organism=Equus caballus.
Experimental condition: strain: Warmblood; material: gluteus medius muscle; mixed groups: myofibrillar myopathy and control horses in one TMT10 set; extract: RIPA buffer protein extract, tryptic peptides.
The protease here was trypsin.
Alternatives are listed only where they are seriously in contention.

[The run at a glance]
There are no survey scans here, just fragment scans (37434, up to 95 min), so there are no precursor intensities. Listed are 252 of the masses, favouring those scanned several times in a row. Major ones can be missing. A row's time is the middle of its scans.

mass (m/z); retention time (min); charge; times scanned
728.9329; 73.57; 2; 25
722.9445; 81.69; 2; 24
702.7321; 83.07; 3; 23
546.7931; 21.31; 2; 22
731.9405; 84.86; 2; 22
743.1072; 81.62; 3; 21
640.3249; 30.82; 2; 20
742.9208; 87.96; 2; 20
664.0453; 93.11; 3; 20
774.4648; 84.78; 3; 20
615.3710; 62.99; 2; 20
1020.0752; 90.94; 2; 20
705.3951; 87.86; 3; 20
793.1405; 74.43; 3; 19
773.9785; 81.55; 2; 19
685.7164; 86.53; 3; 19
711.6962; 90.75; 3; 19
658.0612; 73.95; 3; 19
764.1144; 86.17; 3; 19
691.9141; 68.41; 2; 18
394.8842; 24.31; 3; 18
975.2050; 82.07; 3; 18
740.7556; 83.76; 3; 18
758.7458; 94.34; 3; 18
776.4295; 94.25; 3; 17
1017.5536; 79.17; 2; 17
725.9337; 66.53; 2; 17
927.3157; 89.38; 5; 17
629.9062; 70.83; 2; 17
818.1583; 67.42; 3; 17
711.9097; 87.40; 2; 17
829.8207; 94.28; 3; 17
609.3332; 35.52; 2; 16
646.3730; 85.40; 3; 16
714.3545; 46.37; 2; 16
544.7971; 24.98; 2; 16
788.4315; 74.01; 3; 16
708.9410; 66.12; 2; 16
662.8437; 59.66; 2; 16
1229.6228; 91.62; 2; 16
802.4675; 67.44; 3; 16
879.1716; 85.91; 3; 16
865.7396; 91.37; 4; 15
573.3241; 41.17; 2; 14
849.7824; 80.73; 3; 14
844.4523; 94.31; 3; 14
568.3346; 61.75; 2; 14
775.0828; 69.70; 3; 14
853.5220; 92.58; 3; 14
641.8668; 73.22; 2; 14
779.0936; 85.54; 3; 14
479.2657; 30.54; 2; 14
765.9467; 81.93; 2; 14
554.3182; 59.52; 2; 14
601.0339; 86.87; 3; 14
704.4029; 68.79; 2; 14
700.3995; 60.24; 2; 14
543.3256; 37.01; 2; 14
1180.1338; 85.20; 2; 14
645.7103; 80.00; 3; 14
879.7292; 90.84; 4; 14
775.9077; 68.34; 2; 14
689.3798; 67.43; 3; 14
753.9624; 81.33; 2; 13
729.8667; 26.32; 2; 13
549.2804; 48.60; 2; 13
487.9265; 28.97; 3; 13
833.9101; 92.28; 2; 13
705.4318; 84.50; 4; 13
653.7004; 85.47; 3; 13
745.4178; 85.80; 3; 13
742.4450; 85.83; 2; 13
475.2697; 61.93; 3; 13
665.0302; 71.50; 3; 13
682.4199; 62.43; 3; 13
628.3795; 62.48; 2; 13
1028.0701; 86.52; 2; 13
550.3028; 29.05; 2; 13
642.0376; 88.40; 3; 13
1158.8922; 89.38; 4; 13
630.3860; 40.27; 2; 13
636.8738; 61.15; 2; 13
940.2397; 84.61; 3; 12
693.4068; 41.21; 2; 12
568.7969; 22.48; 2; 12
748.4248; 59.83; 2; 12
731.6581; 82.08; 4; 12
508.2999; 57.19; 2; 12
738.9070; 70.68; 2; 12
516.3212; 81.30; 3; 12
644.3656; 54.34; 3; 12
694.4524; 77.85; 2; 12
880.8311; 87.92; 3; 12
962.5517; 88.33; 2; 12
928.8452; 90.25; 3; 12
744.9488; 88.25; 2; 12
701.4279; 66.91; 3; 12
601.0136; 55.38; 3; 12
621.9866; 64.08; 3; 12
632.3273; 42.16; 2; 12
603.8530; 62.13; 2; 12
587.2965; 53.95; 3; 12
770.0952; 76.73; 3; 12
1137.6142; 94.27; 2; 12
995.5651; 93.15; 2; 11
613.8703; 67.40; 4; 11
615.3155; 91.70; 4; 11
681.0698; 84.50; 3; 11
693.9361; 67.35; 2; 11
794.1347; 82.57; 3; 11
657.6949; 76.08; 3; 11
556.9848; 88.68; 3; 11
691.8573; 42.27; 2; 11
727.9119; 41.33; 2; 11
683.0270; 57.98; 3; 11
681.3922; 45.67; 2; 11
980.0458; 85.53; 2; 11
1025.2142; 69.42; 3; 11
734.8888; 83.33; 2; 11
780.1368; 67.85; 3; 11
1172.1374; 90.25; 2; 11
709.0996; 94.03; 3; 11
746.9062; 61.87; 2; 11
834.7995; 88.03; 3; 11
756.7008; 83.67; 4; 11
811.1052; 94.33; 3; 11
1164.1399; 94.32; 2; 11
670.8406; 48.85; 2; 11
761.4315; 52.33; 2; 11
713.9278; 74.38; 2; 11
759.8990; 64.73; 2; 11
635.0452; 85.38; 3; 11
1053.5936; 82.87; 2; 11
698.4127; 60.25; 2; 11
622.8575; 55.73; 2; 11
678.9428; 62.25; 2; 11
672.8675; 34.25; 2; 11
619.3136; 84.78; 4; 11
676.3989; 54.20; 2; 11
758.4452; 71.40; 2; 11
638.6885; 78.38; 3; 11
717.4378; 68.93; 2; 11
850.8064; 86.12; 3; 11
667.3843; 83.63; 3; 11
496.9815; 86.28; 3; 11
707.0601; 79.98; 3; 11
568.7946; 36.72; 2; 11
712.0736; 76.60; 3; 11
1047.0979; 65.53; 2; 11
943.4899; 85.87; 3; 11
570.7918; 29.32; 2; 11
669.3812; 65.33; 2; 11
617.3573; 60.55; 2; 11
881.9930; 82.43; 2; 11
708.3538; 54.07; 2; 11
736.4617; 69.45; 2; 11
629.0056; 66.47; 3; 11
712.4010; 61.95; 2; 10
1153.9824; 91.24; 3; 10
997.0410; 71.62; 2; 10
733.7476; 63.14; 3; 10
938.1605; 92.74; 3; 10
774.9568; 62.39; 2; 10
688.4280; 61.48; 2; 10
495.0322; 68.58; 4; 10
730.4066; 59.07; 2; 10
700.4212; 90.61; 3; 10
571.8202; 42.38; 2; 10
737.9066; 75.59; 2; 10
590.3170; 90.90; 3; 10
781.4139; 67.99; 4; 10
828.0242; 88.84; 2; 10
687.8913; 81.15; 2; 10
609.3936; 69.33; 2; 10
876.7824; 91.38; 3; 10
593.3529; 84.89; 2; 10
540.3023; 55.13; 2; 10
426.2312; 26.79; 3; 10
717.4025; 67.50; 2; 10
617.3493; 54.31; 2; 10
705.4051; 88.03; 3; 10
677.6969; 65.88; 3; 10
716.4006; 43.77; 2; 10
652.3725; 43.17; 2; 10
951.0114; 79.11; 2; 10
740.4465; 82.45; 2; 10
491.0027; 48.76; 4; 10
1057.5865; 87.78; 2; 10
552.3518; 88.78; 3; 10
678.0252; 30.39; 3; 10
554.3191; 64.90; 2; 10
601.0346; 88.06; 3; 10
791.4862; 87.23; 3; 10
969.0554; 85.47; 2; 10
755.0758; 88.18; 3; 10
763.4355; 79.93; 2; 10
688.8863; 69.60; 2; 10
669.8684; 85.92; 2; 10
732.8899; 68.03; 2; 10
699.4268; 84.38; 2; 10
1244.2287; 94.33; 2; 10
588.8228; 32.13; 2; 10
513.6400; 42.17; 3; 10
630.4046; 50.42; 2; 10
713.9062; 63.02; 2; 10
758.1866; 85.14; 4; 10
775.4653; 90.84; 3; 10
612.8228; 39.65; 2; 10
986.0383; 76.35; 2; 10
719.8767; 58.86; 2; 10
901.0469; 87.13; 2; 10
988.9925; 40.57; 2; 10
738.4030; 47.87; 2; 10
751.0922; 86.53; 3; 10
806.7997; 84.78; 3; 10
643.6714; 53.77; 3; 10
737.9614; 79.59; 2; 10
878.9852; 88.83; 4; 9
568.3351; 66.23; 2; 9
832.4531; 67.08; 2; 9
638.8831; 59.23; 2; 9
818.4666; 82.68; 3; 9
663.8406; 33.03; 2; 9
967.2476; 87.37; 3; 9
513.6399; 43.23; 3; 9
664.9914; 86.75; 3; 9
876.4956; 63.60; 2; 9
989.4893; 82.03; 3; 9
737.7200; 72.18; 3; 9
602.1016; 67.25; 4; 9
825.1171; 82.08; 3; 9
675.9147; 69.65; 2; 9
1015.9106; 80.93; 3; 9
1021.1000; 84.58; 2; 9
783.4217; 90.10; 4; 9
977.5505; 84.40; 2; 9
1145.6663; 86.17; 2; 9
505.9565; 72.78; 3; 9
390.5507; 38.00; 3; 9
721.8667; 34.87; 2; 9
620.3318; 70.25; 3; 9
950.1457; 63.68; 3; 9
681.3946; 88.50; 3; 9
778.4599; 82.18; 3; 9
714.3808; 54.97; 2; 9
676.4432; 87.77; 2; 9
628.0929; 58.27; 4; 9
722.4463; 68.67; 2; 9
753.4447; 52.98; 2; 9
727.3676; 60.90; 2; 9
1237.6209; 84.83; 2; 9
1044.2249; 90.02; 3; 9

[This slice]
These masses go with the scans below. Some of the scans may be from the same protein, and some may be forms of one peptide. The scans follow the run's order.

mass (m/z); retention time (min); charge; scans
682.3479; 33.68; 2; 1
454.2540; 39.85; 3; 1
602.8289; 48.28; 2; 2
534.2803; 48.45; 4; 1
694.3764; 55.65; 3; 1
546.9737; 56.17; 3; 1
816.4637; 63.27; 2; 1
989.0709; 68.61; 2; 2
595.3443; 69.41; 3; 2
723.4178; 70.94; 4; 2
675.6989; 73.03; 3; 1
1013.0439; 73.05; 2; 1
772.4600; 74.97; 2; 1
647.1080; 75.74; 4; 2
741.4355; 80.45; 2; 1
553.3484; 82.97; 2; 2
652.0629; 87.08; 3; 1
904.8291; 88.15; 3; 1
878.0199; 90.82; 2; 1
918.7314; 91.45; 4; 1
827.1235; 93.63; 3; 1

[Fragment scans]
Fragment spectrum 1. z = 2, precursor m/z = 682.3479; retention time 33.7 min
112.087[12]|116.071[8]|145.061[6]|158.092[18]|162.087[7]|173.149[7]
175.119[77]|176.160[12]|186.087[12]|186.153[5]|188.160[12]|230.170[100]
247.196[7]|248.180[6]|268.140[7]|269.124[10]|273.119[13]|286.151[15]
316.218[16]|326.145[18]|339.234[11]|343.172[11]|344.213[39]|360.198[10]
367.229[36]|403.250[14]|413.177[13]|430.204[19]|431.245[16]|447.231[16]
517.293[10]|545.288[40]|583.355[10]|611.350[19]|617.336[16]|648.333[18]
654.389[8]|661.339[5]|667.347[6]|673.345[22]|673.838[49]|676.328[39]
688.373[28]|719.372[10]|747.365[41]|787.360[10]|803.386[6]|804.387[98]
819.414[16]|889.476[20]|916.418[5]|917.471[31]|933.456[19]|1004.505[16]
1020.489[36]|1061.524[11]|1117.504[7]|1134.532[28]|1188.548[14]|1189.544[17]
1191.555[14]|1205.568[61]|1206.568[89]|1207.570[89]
Leading candidate: (+229.16)-NSNMAGISGQR [confident, 99%]
Protein: Serpin family D member 1 (SERPIND1, F7BM31)
Fragment ions: 112.087 imm(R-17) | 145.061 int(SG) | 158.092 y1-17 | 175.119 y1 | 186.087 int(GQ) | 230.170 cleaved tag | 273.119 int(SGQ) | 286.151 y2-17 | 316.218 a1 | 343.172 y3-17 | 344.213 b1 | 360.198 y3 | 403.250 a2 | 430.204 y4-17 | 431.245 b2 | 447.231 y4 | 517.293 a3 | 545.288 b3 | 617.336 y6 | 648.333 a4 | 673.345 prec-18^2+ | 673.838 prec-17^2+ | 676.328 b4 | 688.373 y7 | 719.372 a5 | 747.365 b5 | 787.360 b6-17 | 804.387 b6 | 819.414 y8 | 889.476 a7 | 917.471 b7 | 933.456 y9 | 1004.505 b8 | 1020.489 y10 | 1061.524 b9

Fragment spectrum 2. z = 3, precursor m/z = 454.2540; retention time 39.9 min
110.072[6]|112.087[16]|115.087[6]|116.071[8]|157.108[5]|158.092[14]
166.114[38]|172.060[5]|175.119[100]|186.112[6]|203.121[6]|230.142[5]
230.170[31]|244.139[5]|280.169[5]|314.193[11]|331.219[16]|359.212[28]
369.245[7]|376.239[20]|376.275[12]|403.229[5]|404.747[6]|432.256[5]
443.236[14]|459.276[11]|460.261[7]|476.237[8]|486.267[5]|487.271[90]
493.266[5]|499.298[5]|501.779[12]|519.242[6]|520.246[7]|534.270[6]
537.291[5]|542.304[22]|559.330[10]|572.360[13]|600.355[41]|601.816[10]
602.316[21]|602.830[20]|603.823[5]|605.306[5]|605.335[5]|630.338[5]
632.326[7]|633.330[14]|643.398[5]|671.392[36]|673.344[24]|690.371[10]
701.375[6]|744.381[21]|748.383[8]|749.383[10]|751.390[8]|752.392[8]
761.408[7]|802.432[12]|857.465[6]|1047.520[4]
Leading candidate: (+229.16)-EQLAMVERR [confident, 99%]
Protein: Myosin-1 (MYH1, Q8MJV0) (or a close relative)
Fragment ions: 112.087 imm(R-17) | 157.108 y1-18 | 158.092 y1-17 | 166.114 y2^2+ | 175.119 y1 | 230.170 cleaved tag | 280.169 y4^2+ | 314.193 y2-17 | 331.219 y2 | 359.212 b1 | 443.236 y3-17 | 459.276 a2 | 460.261 y3 | 487.271 b2 | 493.266 y8-17^2+ | 501.779 y8^2+ | 542.304 y4-17 | 559.330 y4 | 572.360 a3 | 600.355 b3 | 643.398 a4 | 671.392 b4 | 673.344 y5-17 | 690.371 y5 | 744.381 y6-17 | 761.408 y6 | 802.432 b5 | 857.465 y7-17

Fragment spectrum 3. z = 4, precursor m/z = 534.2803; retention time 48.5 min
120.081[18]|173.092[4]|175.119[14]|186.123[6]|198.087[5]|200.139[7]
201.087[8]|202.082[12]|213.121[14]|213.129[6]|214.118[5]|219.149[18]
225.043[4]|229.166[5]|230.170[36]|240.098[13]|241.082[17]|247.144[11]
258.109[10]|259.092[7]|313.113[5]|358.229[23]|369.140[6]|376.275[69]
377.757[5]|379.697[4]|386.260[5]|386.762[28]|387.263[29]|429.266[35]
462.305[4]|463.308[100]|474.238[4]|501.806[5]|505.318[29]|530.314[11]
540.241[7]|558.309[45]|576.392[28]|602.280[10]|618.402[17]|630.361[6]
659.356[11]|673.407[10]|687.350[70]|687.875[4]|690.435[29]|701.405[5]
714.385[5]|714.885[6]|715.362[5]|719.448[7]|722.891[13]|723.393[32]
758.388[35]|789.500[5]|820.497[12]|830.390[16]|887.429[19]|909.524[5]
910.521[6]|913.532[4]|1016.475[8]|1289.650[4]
Leading candidate: (+229.16)-QAEEAEEQSNVNLSK(+229.16) [confident, 99%]
Protein: Myosin-1 (MYH1, Q8MJV0)
Fragment ions: 173.092 int(AE-28) | 186.123 int(NV-28) | 201.087 int(AE) | 202.082 int(SN) | 214.118 int(NV) | 230.170 cleaved tag | 240.098 int(EQ-18) | 241.082 int(EE-18) | 258.109 int(EQ) | 259.092 int(EE) | 358.229 b1 | 376.275 y1 | 429.266 b2 | 463.308 y2 | 530.314 a3 | 558.309 b3 | 576.392 y3 | 659.356 a4 | 673.407 y4-17 | 687.350 b4 | 690.435 y4 | 758.388 b5 | 789.500 y5 | 887.429 b6 | 1016.475 b7

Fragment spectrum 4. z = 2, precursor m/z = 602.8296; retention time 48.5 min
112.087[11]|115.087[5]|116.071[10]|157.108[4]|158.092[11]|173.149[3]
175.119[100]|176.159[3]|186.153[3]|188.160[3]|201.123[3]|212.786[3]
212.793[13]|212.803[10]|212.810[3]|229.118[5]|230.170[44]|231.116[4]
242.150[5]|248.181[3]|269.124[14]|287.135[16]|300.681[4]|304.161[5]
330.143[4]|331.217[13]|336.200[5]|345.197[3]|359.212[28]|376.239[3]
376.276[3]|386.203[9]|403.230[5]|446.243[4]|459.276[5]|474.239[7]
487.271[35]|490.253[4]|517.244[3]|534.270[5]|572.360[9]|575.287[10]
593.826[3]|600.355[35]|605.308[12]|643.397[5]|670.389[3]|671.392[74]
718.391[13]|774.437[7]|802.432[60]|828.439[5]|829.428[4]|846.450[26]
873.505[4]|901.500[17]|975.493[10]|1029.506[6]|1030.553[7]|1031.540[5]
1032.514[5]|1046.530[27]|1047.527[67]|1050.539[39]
Compared with scan 2, the neutral mass is about 156.10 Da lighter. Shared peaks include that scan's b1, b2, b3, b4, b5 and y1. Shifted by that mass: scan 2's y3 to 304.161 (y2 here), y4 to 403.230 (y3 here), y5 to 534.270 (y4 here), y6 to 605.308 (y5 here).
Leading candidate: (+229.16)-EQLAMVER [confident, 99%]
Protein: Myosin-1 (MYH1, Q8MJV0) (or a close relative)
Fragment ions: 112.087 imm(R-17) | 157.108 y1-18 | 158.092 y1-17 | 175.119 y1 | 201.123 int(VE-28) | 229.118 int(VE) | 230.170 cleaved tag | 231.116 int(MV) | 242.150 int(QL) | 287.135 y2-17 | 304.161 y2 | 331.217 a1 | 359.212 b1 | 386.203 y3-17 | 403.230 y3 | 459.276 a2 | 487.271 b2 | 517.244 y4-17 | 534.270 y4 | 572.360 a3 | 593.826 prec-18^2+ | 600.355 b3 | 605.308 y5 | 643.397 a4 | 671.392 b4 | 718.391 y6 | 774.437 a5 | 802.432 b5 | 828.439 y7-18 | 829.428 y7-17 | 846.450 y7 | 873.505 a6 | 901.500 b6 | 1030.553 b7 | 1031.540 b7 13C

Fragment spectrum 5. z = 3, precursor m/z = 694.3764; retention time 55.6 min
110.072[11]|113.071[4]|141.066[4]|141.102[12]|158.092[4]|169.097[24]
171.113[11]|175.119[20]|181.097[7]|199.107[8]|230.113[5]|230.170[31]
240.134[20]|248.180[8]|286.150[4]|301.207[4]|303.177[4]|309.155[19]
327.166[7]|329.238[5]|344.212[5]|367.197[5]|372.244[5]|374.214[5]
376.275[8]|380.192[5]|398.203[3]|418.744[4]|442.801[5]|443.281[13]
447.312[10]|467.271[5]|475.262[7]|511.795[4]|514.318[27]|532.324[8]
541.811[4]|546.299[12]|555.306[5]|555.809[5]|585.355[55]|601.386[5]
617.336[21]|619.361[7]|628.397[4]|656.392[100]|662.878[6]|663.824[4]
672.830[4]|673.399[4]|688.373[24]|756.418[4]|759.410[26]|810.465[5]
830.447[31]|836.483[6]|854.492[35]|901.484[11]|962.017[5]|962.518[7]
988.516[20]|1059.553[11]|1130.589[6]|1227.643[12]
Leading candidate: (+229.16)-AAAAAAPTPAASAAAAAATAGAR [confident, 99%]
Protein: Guanylate cyclase soluble subunit alpha-2 (GUCY1A2, F6SLT6)
Fragment ions: 141.102 int(AP-28) | 158.092 y1-17 | 169.097 int(AP) | 171.113 int(PT-28) | 175.119 y1 | 181.097 int(PT-18) | 199.107 int(PT) | 230.113 int(AAS) | 230.170 cleaved tag | 240.134 int(AAP) | 286.150 y3-17 | 301.207 b1 | 303.177 y3 | 327.166 int(PAAS) | 367.197 int(APTP) | 372.244 b2 | 374.214 y4 | 398.203 int(PAASA) | 443.281 b3 | 475.262 y5 | 514.318 b4 | 546.299 y6 | 585.355 b5 | 617.336 y7 | 628.397 a6 | 656.392 b6 | 688.373 y8 | 759.410 y9 | 830.447 y10 | 836.483 b8-18 | 854.492 b8 | 901.484 y11 | 988.516 y12 | 1059.553 y13 | 1130.589 y14 | 1227.643 y15

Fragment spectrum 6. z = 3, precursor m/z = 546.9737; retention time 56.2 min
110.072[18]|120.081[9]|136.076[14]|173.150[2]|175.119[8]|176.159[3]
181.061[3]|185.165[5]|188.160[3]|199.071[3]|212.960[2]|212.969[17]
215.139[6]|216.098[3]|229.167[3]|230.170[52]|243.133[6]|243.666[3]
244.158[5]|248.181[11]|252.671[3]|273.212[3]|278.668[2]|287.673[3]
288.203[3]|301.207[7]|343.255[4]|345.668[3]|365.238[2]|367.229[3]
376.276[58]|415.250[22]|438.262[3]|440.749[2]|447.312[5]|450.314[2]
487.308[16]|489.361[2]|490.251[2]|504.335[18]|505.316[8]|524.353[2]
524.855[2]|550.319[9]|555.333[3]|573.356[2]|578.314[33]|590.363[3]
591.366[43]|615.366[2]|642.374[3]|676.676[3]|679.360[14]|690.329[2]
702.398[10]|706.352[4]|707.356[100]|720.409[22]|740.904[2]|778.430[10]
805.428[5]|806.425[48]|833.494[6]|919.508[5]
Leading candidate: (+229.16)-ANYEVLESQK(+229.16) [confident, 99%]
Protein: 26S proteasome non-ATPase regulatory subunit 9 (PSMD9, F7CPI8)
Fragment ions: 136.076 imm(Y) | 215.139 int(LE-28) | 216.098 int(SQ) | 230.170 cleaved tag | 243.133 int(LE) | 244.158 y2-17^2+ | 252.671 y2^2+ | 273.212 a1 | 287.673 y3-17^2+ | 301.207 b1 | 376.276 y1 | 415.250 b2 | 487.308 y2-17 | 504.335 y2 | 550.319 a3 | 573.356 y3-18 | 578.314 b3 | 591.366 y3 | 679.360 a4 | 690.329 b4-17 | 702.398 y4-18 | 707.356 b4 | 720.409 y4 | 778.430 a5 | 806.425 b5 | 833.494 y5 | 919.508 b6

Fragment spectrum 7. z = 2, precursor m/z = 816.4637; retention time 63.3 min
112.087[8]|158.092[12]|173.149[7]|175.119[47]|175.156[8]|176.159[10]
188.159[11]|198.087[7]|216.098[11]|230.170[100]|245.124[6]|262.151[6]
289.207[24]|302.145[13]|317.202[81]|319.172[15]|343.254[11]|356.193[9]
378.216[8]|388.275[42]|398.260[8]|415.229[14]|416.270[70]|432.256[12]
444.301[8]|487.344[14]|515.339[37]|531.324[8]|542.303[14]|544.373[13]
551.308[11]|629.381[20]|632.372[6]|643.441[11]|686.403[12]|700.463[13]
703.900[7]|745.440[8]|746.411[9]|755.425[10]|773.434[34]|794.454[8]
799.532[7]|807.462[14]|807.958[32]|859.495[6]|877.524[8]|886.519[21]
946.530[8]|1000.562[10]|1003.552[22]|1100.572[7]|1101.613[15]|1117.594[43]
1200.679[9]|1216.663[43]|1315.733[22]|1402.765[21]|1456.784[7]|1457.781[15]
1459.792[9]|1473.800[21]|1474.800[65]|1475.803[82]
Leading candidate: (+229.16)-SVVNGSINTVLGSR [confident, 99%]
Protein: Perilipin-2 (PLIN2, A0A9L0SIZ7)
Fragment ions: 112.087 imm(R-17) | 158.092 y1-17 | 175.119 y1 | 198.087 int(NT-18) | 216.098 int(NT) | 230.170 cleaved tag | 245.124 y2-17 | 262.151 y2 | 289.207 a1 | 302.145 y3-17 | 317.202 b1 | 319.172 y3 | 388.275 a2 | 398.260 b2-18 | 415.229 y4-17 | 416.270 b2 | 432.256 y4 | 487.344 a3 | 515.339 b3 | 531.324 y5 | 629.381 b4 | 632.372 y6 | 686.403 b5 | 745.440 a6 | 746.411 y7 | 755.425 b6-18 | 773.434 b6 | 807.462 prec-18^2+ | 807.958 prec-17^2+ | 859.495 y8 | 886.519 b7 | 946.530 y9 | 1000.562 b8 | 1003.552 y10 | 1100.572 y11-17 | 1101.613 b9 | 1117.594 y11 | 1200.679 b10 | 1216.663 y12 | 1315.733 y13

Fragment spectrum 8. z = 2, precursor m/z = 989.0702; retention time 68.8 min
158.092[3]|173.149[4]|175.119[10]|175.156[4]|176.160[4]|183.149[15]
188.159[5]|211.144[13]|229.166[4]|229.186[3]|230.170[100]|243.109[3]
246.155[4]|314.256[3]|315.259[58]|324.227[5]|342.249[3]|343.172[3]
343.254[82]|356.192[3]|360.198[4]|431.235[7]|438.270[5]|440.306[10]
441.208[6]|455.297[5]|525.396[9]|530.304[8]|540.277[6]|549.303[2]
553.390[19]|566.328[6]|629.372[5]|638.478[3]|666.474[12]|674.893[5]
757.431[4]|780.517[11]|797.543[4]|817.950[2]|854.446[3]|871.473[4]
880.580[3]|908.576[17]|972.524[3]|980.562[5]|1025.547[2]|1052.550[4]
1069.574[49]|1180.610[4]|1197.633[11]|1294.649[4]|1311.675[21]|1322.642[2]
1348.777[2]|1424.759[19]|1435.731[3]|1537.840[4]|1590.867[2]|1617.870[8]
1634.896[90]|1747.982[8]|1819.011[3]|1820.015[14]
Leading candidate: (+229.16)-LPILNQPTNQVVANAR [confident, 99%]
Protein: Perilipin-2 (PLIN2, A0A9L0SIZ7)
Fragment ions: 158.092 y1-17 | 175.119 y1 | 183.149 int(PI-28) | 211.144 int(PI) | 230.170 cleaved tag | 243.109 int(NQ) | 246.155 y2 | 315.259 a1 | 324.227 int(PIL) | 343.172 y3-17 | 343.254 b1 | 356.192 int(LNQ) | 360.198 y3 | 431.235 y4 | 438.270 int(PILN) | 440.306 b2 | 441.208 int(NQPT) | 525.396 a3 | 530.304 y5 | 540.277 int(PTNQV) | 553.390 b3 | 566.328 int(PILNQ) | 629.372 y6 | 638.478 a4 | 666.474 b4 | 757.431 y7 | 780.517 b5 | 817.950 y15^2+ | 854.446 y8-17 | 871.473 y8 | 880.580 a6 | 908.576 b6 | 972.524 y9 | 980.562 prec-17^2+ | 1052.550 y10-17 | 1069.574 y10 | 1180.610 y11-17 | 1197.633 y11 | 1294.649 y12-17 | 1311.675 y12 | 1348.777 b10 | 1424.759 y13 | 1537.840 y14 | 1617.870 y15-17 | 1634.896 y15

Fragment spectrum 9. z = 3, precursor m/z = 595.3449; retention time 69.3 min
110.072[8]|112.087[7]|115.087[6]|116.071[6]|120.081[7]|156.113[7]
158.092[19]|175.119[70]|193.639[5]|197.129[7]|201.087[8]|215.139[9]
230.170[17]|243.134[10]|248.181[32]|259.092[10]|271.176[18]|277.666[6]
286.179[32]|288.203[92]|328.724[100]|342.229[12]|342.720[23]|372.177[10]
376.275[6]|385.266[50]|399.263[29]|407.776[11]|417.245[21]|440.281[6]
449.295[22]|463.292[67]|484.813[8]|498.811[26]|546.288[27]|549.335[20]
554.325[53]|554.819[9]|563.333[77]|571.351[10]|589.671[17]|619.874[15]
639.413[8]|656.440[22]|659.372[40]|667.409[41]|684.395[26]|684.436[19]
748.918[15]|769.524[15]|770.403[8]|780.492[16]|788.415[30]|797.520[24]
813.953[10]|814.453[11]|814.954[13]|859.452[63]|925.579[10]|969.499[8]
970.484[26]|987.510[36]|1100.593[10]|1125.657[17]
Leading candidate: (+229.16)-RANLLQAEIEELR [confident, 99%]
Protein: Myosin-1 (MYH1, Q8MJV0) (or a close relative)
Fragment ions: 112.087 imm(R-17) | 158.092 y1-17 | 175.119 y1 | 193.639 b1^2+ | 201.087 int(AE) | 215.139 int(EI-28) | 230.170 cleaved tag | 243.134 int(EI) | 259.092 int(EE) | 271.176 y2-17 | 277.666 b3-17^2+ | 286.179 b3^2+ | 288.203 y2 | 342.720 b4^2+ | 372.177 int(EIE) | 399.263 b5^2+ | 417.245 y3 | 440.281 b2-17 | 463.292 b6^2+ | 498.811 b7^2+ | 546.288 y4 | 554.325 b3-17 | 554.819 b8-17^2+ | 563.333 b8^2+ | 571.351 b3 | 589.671 prec-17^3+ | 619.874 b9^2+ | 656.440 a4 | 659.372 y5 | 667.409 b4-17 | 684.395 b10^2+ | 684.436 b4 | 748.918 b11^2+ | 769.524 a5 | 770.403 y6-18 | 780.492 b5-17 | 788.415 y6 | 797.520 b5 | 859.452 y7 | 925.579 b6 | 969.499 y8-18 | 970.484 y8-17 | 987.510 y8 | 1100.593 y9 | 1125.657 b8

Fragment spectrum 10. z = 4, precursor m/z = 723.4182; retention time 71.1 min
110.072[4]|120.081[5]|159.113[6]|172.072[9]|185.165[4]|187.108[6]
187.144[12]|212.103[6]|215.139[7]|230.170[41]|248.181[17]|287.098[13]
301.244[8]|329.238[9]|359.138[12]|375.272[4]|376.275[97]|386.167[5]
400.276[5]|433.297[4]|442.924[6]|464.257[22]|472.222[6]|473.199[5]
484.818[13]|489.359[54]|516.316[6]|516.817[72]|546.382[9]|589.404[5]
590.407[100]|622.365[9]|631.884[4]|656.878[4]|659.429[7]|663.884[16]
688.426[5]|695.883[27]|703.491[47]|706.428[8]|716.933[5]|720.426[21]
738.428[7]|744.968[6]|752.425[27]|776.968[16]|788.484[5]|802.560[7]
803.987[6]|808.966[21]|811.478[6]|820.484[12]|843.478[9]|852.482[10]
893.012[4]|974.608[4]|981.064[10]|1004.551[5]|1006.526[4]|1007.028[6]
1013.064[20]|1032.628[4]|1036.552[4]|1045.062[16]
Leading candidate: (+229.16)-VAGM(+15.99)AK(+229.16)PNM(+15.99)IISVNGDVITIK(+229.16) [confident, 99%]
Protein: Fatty acid binding protein 4 (FABP4, A0A3Q2L425)
Fragment ions: 159.113 int(SV-28) | 172.072 int(NG) | 187.108 int(SV) | 187.144 int(IT-28) | 212.103 int(PN) | 215.139 int(IT) | 230.170 cleaved tag | 287.098 int(NGD) | 301.244 a1 | 329.238 b1 | 359.138 int(PNM(+15.99)) | 376.275 y1 | 386.167 int(VNGD) | 400.276 b2 | 472.222 int(PNM(+15.99)I) | 489.359 y2 | 516.817 b6^2+ | 590.407 y3 | 622.365 b8^2+ | 695.883 b9^2+ | 703.491 y4 | 752.425 b10^2+ | 802.560 y5 | 808.966 b11^2+ | 843.478 b12-18^2+ | 852.482 b12^2+ | 893.012 b13-18^2+ | 974.608 y7 | 1032.628 b6 | 1036.552 b16-17^2+ | 1045.062 b16^2+

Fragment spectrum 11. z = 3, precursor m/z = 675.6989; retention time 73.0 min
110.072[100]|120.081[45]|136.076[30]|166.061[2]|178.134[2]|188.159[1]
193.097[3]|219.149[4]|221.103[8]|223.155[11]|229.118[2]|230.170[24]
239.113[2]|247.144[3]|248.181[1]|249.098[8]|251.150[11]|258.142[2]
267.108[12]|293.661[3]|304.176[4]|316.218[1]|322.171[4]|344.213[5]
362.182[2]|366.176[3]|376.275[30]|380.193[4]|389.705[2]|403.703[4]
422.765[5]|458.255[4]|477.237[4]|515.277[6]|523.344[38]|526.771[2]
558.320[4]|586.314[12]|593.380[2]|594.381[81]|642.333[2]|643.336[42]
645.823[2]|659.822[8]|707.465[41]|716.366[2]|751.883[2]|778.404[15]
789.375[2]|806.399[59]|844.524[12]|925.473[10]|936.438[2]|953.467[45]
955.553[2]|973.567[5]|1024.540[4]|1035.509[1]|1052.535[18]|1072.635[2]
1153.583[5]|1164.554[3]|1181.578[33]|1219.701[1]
Leading candidate: (+229.16)-QHVLM(+15.99)FAVFDESK(+229.16) [likely, 70%]
Protein: Coagulation factor V (F5, F7DZ01), if the peptide is right
Fragment ions: 110.072 imm(H) | 120.081 imm(F) | 223.155 y2-18^2+ | 230.170 cleaved tag | 376.275 y1 | 477.237 y6^2+ | 586.314 b8^2+ | 659.822 y9^2+ | 716.366 y10^2+ | 953.467 y6 | 1024.540 y7 | 1153.583 y8-18

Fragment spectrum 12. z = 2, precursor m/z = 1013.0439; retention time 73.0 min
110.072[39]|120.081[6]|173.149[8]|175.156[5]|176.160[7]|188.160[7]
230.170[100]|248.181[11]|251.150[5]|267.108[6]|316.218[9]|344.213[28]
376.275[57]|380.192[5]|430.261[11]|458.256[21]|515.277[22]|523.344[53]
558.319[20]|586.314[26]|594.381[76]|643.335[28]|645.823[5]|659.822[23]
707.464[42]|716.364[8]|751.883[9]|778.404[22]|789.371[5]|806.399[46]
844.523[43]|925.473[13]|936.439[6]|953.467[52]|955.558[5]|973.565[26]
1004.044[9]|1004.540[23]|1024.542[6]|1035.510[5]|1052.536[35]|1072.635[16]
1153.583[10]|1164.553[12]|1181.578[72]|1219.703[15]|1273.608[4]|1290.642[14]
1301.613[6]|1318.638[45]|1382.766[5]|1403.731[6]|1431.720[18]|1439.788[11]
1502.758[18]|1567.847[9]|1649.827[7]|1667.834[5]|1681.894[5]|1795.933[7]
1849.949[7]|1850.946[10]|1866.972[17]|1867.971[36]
Leading candidate: (+229.16)-QHVLM(+15.99)FAVFDESK(+229.16) [likely, 65%]
Protein: Coagulation factor V (F5, F7DZ01), if the peptide is right
Fragment ions: 110.072 imm(H) | 120.081 imm(F) | 230.170 cleaved tag | 376.275 y1 | 586.314 b8^2+ | 659.822 y9^2+ | 716.364 y10^2+ | 1004.044 prec-18^2+ | 1004.540 prec-17^2+ | 1024.542 y7 | 1153.583 y8-18 | 1301.613 y9-17 | 1318.638 y9 | 1431.720 y10 | 1649.827 b12 | 1667.834 y12

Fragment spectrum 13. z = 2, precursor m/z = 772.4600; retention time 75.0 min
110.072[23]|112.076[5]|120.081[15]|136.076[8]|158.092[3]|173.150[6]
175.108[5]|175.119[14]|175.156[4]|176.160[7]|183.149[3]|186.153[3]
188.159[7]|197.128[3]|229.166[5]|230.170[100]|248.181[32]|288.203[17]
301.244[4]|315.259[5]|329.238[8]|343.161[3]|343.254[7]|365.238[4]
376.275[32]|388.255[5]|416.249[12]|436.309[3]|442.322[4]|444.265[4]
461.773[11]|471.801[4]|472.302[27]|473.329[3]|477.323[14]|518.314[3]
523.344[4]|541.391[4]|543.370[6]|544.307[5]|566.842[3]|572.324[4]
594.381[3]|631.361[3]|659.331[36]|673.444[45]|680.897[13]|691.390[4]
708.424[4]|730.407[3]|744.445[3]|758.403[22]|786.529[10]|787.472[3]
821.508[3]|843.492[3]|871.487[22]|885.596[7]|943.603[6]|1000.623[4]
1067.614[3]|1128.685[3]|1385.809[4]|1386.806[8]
Leading candidate: (+229.16)-WQDVLPVTK(+229.16) [confident, 99%]
Protein: Tetratricopeptide repeat protein 38 (TTC38, A0A9L0TIW2)
Fragment ions: 230.170 cleaved tag | 343.161 int(QDV) | 376.275 y1 | 388.255 a1 | 416.249 b1 | 477.323 y2 | 544.307 b2 | 659.331 b3 | 673.444 y4 | 730.407 a4 | 758.403 b4 | 786.529 y5 | 843.492 a5 | 871.487 b5 | 885.596 y6 | 1000.623 y7 | 1067.614 b7 | 1128.685 y8

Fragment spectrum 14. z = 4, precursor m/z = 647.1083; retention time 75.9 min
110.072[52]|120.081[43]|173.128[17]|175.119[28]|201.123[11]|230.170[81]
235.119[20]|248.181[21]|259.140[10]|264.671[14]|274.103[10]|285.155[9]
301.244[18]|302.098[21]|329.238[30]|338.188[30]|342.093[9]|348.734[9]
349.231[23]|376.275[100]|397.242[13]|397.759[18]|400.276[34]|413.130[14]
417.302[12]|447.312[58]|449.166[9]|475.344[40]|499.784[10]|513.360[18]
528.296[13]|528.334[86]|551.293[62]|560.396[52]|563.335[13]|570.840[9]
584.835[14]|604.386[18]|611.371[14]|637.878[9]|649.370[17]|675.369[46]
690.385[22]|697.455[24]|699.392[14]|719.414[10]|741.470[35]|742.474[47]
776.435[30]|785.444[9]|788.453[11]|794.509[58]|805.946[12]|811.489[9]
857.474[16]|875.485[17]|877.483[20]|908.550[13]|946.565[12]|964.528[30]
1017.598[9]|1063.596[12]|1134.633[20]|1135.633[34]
Leading candidate: (+229.16)-LGQM(+15.99)LSIQDDAFINPHLAK(+229.16) [confident, 99%]
Protein: Atypical kinase COQ8A, mitochondrial (COQ8A, A0A9L0SB36)
Fragment ions: 110.072 imm(H) | 120.081 imm(F) | 173.128 int(LS-28) | 201.123 int(LS) | 230.170 cleaved tag | 235.119 int(PH) | 302.098 int(DDA) | 349.231 y4^2+ | 376.275 y1 | 397.759 y5^2+ | 400.276 b2 | 447.312 y2 | 449.166 int(DDAF) | 528.334 b3 | 560.396 y3 | 611.371 b4-64 | 675.369 b4 | 697.455 y4 | 788.453 b5 | 794.509 y5 | 811.489 b6-64 | 857.474 b6-18 | 875.485 b6 | 908.550 y6

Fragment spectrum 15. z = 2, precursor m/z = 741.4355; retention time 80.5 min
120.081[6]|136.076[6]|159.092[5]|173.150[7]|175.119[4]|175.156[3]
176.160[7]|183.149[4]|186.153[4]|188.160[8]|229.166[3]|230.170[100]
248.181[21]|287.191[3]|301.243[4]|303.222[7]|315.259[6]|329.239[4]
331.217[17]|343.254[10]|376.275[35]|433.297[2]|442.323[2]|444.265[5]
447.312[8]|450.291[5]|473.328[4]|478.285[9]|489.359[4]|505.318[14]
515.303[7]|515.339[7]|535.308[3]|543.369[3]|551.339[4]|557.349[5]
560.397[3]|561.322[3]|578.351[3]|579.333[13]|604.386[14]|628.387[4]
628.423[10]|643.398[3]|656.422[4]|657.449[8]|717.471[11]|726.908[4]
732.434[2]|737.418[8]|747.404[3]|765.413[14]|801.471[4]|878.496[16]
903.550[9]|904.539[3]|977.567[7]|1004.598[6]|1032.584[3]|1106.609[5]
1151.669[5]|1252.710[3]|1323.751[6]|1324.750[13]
Leading candidate: (+229.16)-TFTWLVEK(+229.16) [confident, 99%]
Protein: Unconventional myosin-Ic (MYO1C, A0A9L0RPC6)
Fragment ions: 120.081 imm(F) | 159.092 imm(W) | 230.170 cleaved tag | 303.222 a1 | 331.217 b1 | 376.275 y1 | 450.291 a2 | 478.285 b2 | 505.318 y2 | 551.339 a3 | 561.322 b3-18 | 579.333 b3 | 604.386 y3 | 717.471 y4 | 732.434 prec-18^2+ | 737.418 a4 | 747.404 b4-18 | 765.413 b4 | 878.496 b5 | 903.550 y5 | 904.539 y5 13C | 977.567 b6 | 1004.598 y6 | 1106.609 b7 | 1151.669 y7

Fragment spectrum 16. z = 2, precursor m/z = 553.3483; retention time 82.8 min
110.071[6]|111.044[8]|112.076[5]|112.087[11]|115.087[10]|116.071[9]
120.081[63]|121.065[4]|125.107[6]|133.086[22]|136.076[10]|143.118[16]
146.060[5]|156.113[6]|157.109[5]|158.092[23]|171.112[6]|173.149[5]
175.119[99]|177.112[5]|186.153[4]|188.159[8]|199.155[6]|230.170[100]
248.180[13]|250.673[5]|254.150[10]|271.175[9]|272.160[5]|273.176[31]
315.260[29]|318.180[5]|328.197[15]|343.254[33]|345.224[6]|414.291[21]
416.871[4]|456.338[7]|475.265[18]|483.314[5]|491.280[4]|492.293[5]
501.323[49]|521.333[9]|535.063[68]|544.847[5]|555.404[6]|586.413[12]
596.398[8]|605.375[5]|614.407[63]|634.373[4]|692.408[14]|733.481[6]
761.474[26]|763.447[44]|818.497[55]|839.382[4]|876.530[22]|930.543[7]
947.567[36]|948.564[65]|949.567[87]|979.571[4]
Leading candidate: (+229.16)-LASLFGIR [confident, 99%]
Protein: Coagulation factor V (F5, F7DZ01)
Fragment ions: 112.087 imm(R-17) | 120.081 imm(F) | 143.118 int(GI-28) | 157.109 y1-18 | 158.092 y1-17 | 171.112 int(GI) | 175.119 y1 | 230.170 cleaved tag | 254.150 int(ASL-18) | 271.175 y2-17 | 272.160 int(ASL) | 315.260 a1 | 318.180 int(LFG) | 328.197 y3-17 | 343.254 b1 | 345.224 y3 | 414.291 b2 | 475.265 y4-17 | 483.314 b3-18 | 492.293 y4 | 501.323 b3 | 586.413 a4 | 596.398 b4-18 | 605.375 y5 | 614.407 b4 | 692.408 y6 | 733.481 a5 | 761.474 b5 | 763.447 y7 | 818.497 b6

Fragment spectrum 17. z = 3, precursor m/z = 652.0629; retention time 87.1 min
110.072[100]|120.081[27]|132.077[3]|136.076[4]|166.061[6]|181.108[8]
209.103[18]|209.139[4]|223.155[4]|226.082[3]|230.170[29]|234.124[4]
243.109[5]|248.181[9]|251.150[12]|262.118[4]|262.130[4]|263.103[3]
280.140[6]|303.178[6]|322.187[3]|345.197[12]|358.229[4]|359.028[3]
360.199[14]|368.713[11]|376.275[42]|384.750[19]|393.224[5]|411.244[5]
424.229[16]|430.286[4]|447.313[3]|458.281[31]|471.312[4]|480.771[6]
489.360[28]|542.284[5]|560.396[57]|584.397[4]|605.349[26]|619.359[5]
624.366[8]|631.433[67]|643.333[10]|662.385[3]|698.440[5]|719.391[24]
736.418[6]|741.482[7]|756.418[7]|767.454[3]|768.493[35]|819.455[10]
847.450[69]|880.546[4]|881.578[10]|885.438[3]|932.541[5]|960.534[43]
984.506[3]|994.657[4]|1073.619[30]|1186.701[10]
Leading candidate: (+229.16)-DIFNQLLIHAALK(+229.16) [confident, 99%]
Protein: Tetratricopeptide repeat protein 38 (TTC38, A0A9L0TIW2)
Fragment ions: 110.072 imm(H) | 120.081 imm(F) | 181.108 int(HA-28) | 209.103 int(HA) | 223.155 int(IH-28) | 230.170 cleaved tag | 234.124 int(FN-28) | 243.109 int(NQ) | 251.150 int(IH) | 262.118 int(FN) | 280.140 int(HAA) | 322.187 int(IHA) | 345.197 b1 | 376.275 y1 | 384.750 y5^2+ | 393.224 int(IHAA) | 430.286 a2 | 458.281 b2 | 489.360 y2 | 560.396 y3 | 605.349 b3 | 631.433 y4 | 662.385 b9^2+ | 719.391 b4 | 768.493 y5 | 819.455 a5 | 847.450 b5 | 881.578 y6 | 932.541 a6 | 960.534 b6 | 994.657 y7 | 1073.619 b7 | 1186.701 b8

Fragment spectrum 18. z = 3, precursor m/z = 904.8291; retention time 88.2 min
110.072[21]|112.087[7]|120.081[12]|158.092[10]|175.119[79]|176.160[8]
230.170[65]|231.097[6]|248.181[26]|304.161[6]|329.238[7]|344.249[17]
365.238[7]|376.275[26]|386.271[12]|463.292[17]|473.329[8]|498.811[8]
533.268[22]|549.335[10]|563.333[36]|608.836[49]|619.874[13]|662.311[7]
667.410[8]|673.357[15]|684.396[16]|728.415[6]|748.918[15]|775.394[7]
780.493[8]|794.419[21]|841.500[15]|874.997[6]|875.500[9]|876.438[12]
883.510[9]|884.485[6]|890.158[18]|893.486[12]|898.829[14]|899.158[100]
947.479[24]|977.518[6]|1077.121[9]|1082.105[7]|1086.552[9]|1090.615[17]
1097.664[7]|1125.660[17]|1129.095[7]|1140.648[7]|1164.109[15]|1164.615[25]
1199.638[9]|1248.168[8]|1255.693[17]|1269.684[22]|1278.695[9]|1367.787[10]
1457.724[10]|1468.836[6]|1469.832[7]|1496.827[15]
Compared with scan 9, this peptide measures about 928.45 Da heavier. Shared peaks include scan 9's b6^2+, b7^2+, b8, b8^2+, b9^2+, b10^2+, b11^2+ and y1.
Leading candidate: (+229.16)-RANLLQAEIEELRATLEQTER [confident, 99%]
Protein: Myosin-1 (MYH1, Q8MJV0) (or a close relative)
Fragment ions: 112.087 imm(R-17) | 158.092 y1-17 | 175.119 y1 | 230.170 cleaved tag | 231.097 int(TE) | 304.161 y2 | 386.271 b1 | 463.292 b6^2+ | 498.811 b7^2+ | 533.268 y4 | 563.333 b8^2+ | 608.836 y10^2+ | 619.874 b9^2+ | 662.311 y5 | 667.410 b4-17 | 673.357 y11^2+ | 684.396 b10^2+ | 748.918 b11^2+ | 775.394 y6 | 780.493 b5-17 | 794.419 y13^2+ | 874.997 b13-17^2+ | 875.500 b13-17^2+ 13C | 876.438 y7 | 883.510 b13^2+ | 898.829 prec-18^3+ | 899.158 prec-17^3+ | 947.479 y8 | 1082.105 b17-17^2+ | 1086.552 y9-17 | 1090.615 b17^2+ | 1097.664 a8 | 1125.660 b8 | 1164.109 y20^2+ | 1164.615 y20^2+ 13C | 1199.638 y10-17 | 1269.684 b20^2+ | 1367.787 b10 | 1457.724 y12-17 | 1468.836 a11 | 1469.832 a11 13C | 1496.827 b11

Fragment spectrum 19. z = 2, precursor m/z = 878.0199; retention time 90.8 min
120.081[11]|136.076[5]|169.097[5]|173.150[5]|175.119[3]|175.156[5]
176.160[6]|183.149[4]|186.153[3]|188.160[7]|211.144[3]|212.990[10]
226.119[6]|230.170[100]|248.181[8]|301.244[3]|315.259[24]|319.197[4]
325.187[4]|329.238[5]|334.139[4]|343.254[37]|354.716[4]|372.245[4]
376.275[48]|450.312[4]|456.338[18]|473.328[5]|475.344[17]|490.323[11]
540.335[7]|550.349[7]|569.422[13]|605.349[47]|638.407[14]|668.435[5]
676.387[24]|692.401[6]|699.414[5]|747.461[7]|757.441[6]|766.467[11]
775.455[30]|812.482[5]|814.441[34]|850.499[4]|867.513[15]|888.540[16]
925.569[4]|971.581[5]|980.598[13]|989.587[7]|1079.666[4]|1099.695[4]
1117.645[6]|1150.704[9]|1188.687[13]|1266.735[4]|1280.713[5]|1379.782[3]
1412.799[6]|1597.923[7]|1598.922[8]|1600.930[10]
Leading candidate: (+229.16)-LFDAVLTQYVK(+229.16) [confident, 99%]
Protein: Tetratricopeptide repeat protein 38 (TTC38, A0A9L0TIW2)
Fragment ions: 120.081 imm(F) | 136.076 imm(Y) | 230.170 cleaved tag | 315.259 a1 | 334.139 int(FDA) | 343.254 b1 | 376.275 y1 | 475.344 y2 | 490.323 b2 | 540.335 y7^2+ | 605.349 b3 | 638.407 y3 | 676.387 b4 | 747.461 a5 | 757.441 b5-18 | 766.467 y4 | 775.455 b5 | 867.513 y5 | 888.540 b6 | 971.581 b7-18 | 980.598 y6 | 989.587 b7 | 1079.666 y7 | 1117.645 b8 | 1150.704 y8 | 1280.713 b9 | 1379.782 b10 | 1412.799 y10

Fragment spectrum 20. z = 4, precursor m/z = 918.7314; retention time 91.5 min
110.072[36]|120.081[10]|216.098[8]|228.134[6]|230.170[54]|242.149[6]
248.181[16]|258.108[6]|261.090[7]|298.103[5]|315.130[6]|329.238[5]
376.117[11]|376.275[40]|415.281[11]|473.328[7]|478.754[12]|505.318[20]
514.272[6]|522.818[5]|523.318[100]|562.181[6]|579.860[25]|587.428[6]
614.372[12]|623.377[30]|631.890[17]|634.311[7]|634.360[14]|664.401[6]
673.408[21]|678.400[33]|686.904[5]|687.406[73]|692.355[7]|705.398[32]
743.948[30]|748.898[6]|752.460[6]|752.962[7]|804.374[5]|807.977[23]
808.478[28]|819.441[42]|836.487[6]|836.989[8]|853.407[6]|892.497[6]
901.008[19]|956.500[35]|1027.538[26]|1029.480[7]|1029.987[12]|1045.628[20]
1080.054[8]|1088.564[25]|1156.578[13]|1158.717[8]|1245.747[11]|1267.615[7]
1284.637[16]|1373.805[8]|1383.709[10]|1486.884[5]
Leading candidate: (+229.16)-K(+229.16)LETDISQLQGEMEDIVQEAHNAEEK(+229.16) [confident, 99%]
Protein: Myosin-1 (MYH1, Q8MJV0)
Fragment ions: 110.072 imm(H) | 216.098 int(SQ) | 228.134 int(VQ) | 230.170 cleaved tag | 242.149 int(QL) | 258.108 int(QE) | 261.090 int(EM) | 315.130 int(QGE) | 376.117 int(MED) | 376.275 y1 | 415.281 b3^2+ | 478.754 y6^2+ | 505.318 y2 | 514.272 y7^2+ | 523.318 b5^2+ | 579.860 b6^2+ | 587.428 b1 | 614.372 b7-18^2+ | 623.377 b7^2+ | 634.311 y9-17^2+ | 634.360 y3 | 678.400 b8-18^2+ | 687.406 b8^2+ | 692.355 y10^2+ | 705.398 y4 | 743.948 b9^2+ | 748.898 y11^2+ | 807.977 b10^2+ | 808.478 b10^2+ 13C | 819.441 y5 | 836.487 b11^2+ | 836.989 b11^2+ 13C | 892.497 b12-17^2+ | 901.008 b12^2+ | 956.500 y6 | 1027.538 y7 | 1029.480 y16^2+ | 1029.987 y16^2+ 13C | 1045.628 b5 | 1080.054 b15-17^2+ | 1088.564 b15^2+ | 1156.578 y8 | 1158.717 b6 | 1245.747 b7 | 1267.615 y9-17 | 1284.637 y9 | 1373.805 b8 | 1383.709 y10 | 1486.884 b9

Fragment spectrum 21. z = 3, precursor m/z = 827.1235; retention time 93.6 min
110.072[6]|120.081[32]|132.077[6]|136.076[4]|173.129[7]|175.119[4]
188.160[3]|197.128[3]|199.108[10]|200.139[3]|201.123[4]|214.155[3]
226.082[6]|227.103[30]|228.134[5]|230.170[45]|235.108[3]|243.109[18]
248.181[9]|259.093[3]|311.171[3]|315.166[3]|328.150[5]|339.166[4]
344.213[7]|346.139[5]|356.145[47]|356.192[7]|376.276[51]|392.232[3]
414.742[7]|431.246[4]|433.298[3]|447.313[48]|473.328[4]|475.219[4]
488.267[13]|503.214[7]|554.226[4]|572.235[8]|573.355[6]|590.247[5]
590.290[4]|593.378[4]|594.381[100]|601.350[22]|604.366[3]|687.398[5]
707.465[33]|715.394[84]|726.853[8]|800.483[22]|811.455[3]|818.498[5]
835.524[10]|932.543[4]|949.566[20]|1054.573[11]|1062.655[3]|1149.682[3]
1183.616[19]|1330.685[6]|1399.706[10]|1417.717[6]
Leading candidate: (+229.16)-NSGINLPEEFSINQIFAK(+229.16) [confident, 99%]
Protein: Bifunctional epoxide hydrolase 2 (EPHX2, F7C407)
Fragment ions: 120.081 imm(F) | 173.129 int(SI-28) | 199.108 int(PE-28) | 200.139 int(IN-28) | 201.123 int(SI) | 227.103 int(PE) | 228.134 int(IN) | 230.170 cleaved tag | 235.108 int(FS) | 243.109 int(NQ) | 259.093 int(EE) | 315.166 int(SIN) | 344.213 b1 | 356.145 int(PEE) | 356.192 int(INQ) | 376.276 y1 | 431.246 b2 | 447.313 y2 | 488.267 b3 | 503.214 int(PEEF) | 573.355 a4 | 590.247 int(PEEFS) | 594.381 y3 | 601.350 b4 | 687.398 a5 | 707.465 y4 | 715.394 b5 | 811.455 b6-17 | 818.498 y5-17 | 835.524 y5 | 932.543 y6-17 | 949.566 y6 | 1054.573 b8 | 1062.655 y7 | 1149.682 y8 | 1183.616 b9 | 1330.685 b10 | 1399.706 b11-18 | 1417.717 b11

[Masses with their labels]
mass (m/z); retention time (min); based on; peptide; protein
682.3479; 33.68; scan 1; (+229.16)-NSNMAGISGQR; SERPIND1
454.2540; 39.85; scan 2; (+229.16)-EQLAMVERR; MYH1 (or a close relative)
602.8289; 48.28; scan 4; (+229.16)-EQLAMVER; MYH1 (or a close relative)
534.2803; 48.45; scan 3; (+229.16)-QAEEAEEQSNVNLSK(+229.16); MYH1
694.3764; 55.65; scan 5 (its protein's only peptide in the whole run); (+229.16)-AAAAAAPTPAASAAAAAATAGAR; GUCY1A2 (rests on one peptide)
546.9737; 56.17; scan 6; (+229.16)-ANYEVLESQK(+229.16); PSMD9
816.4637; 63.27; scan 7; (+229.16)-SVVNGSINTVLGSR; PLIN2
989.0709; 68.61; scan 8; (+229.16)-LPILNQPTNQVVANAR; PLIN2
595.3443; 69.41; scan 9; (+229.16)-RANLLQAEIEELR; MYH1 (or a close relative)
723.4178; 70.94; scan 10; (+229.16)-VAGM(+15.99)AK(+229.16)PNM(+15.99)IISVNGDVITIK(+229.16); FABP4
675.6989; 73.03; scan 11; (+229.16)-QHVLM(+15.99)FAVFDESK(+229.16) (uncertain); Coagulation factor V (F7DZ01), if the peptide is right
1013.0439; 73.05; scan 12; (+229.16)-QHVLM(+15.99)FAVFDESK(+229.16) (uncertain); Coagulation factor V (F7DZ01), if the peptide is right
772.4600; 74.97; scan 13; (+229.16)-WQDVLPVTK(+229.16); TTC38
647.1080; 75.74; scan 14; (+229.16)-LGQM(+15.99)LSIQDDAFINPHLAK(+229.16); COQ8A
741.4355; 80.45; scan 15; (+229.16)-TFTWLVEK(+229.16); MYO1C
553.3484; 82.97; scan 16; (+229.16)-LASLFGIR; Coagulation factor V (F7DZ01)
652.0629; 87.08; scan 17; (+229.16)-DIFNQLLIHAALK(+229.16); TTC38
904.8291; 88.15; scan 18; (+229.16)-RANLLQAEIEELRATLEQTER; MYH1 (or a close relative)
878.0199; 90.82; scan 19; (+229.16)-LFDAVLTQYVK(+229.16); TTC38
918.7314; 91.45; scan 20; (+229.16)-K(+229.16)LETDISQLQGEMEDIVQEAHNAEEK(+229.16); MYH1
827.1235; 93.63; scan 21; (+229.16)-NSGINLPEEFSINQIFAK(+229.16); EPHX2

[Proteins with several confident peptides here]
- Scans 2, 3, 4, 9, 18 and 20: 6 peptides of Myosin-1 (MYH1, Q8MJV0). These scans cover residues 1672-1700, 1732-1757 and 1884-1898 of its 1938 residues. 4 of the peptides could also come from a close relative.
- Scans 7 and 8: 2 peptides of Perilipin-2 (PLIN2, A0A9L0SIZ7). These scans cover residues 216-231 and 276-289 of its 569 residues.
- Scans 13, 17 and 19: 3 peptides of Tetratricopeptide repeat protein 38 (TTC38, A0A9L0TIW2). These scans cover residues 30-40, 313-321 and 416-428 of its 491 residues.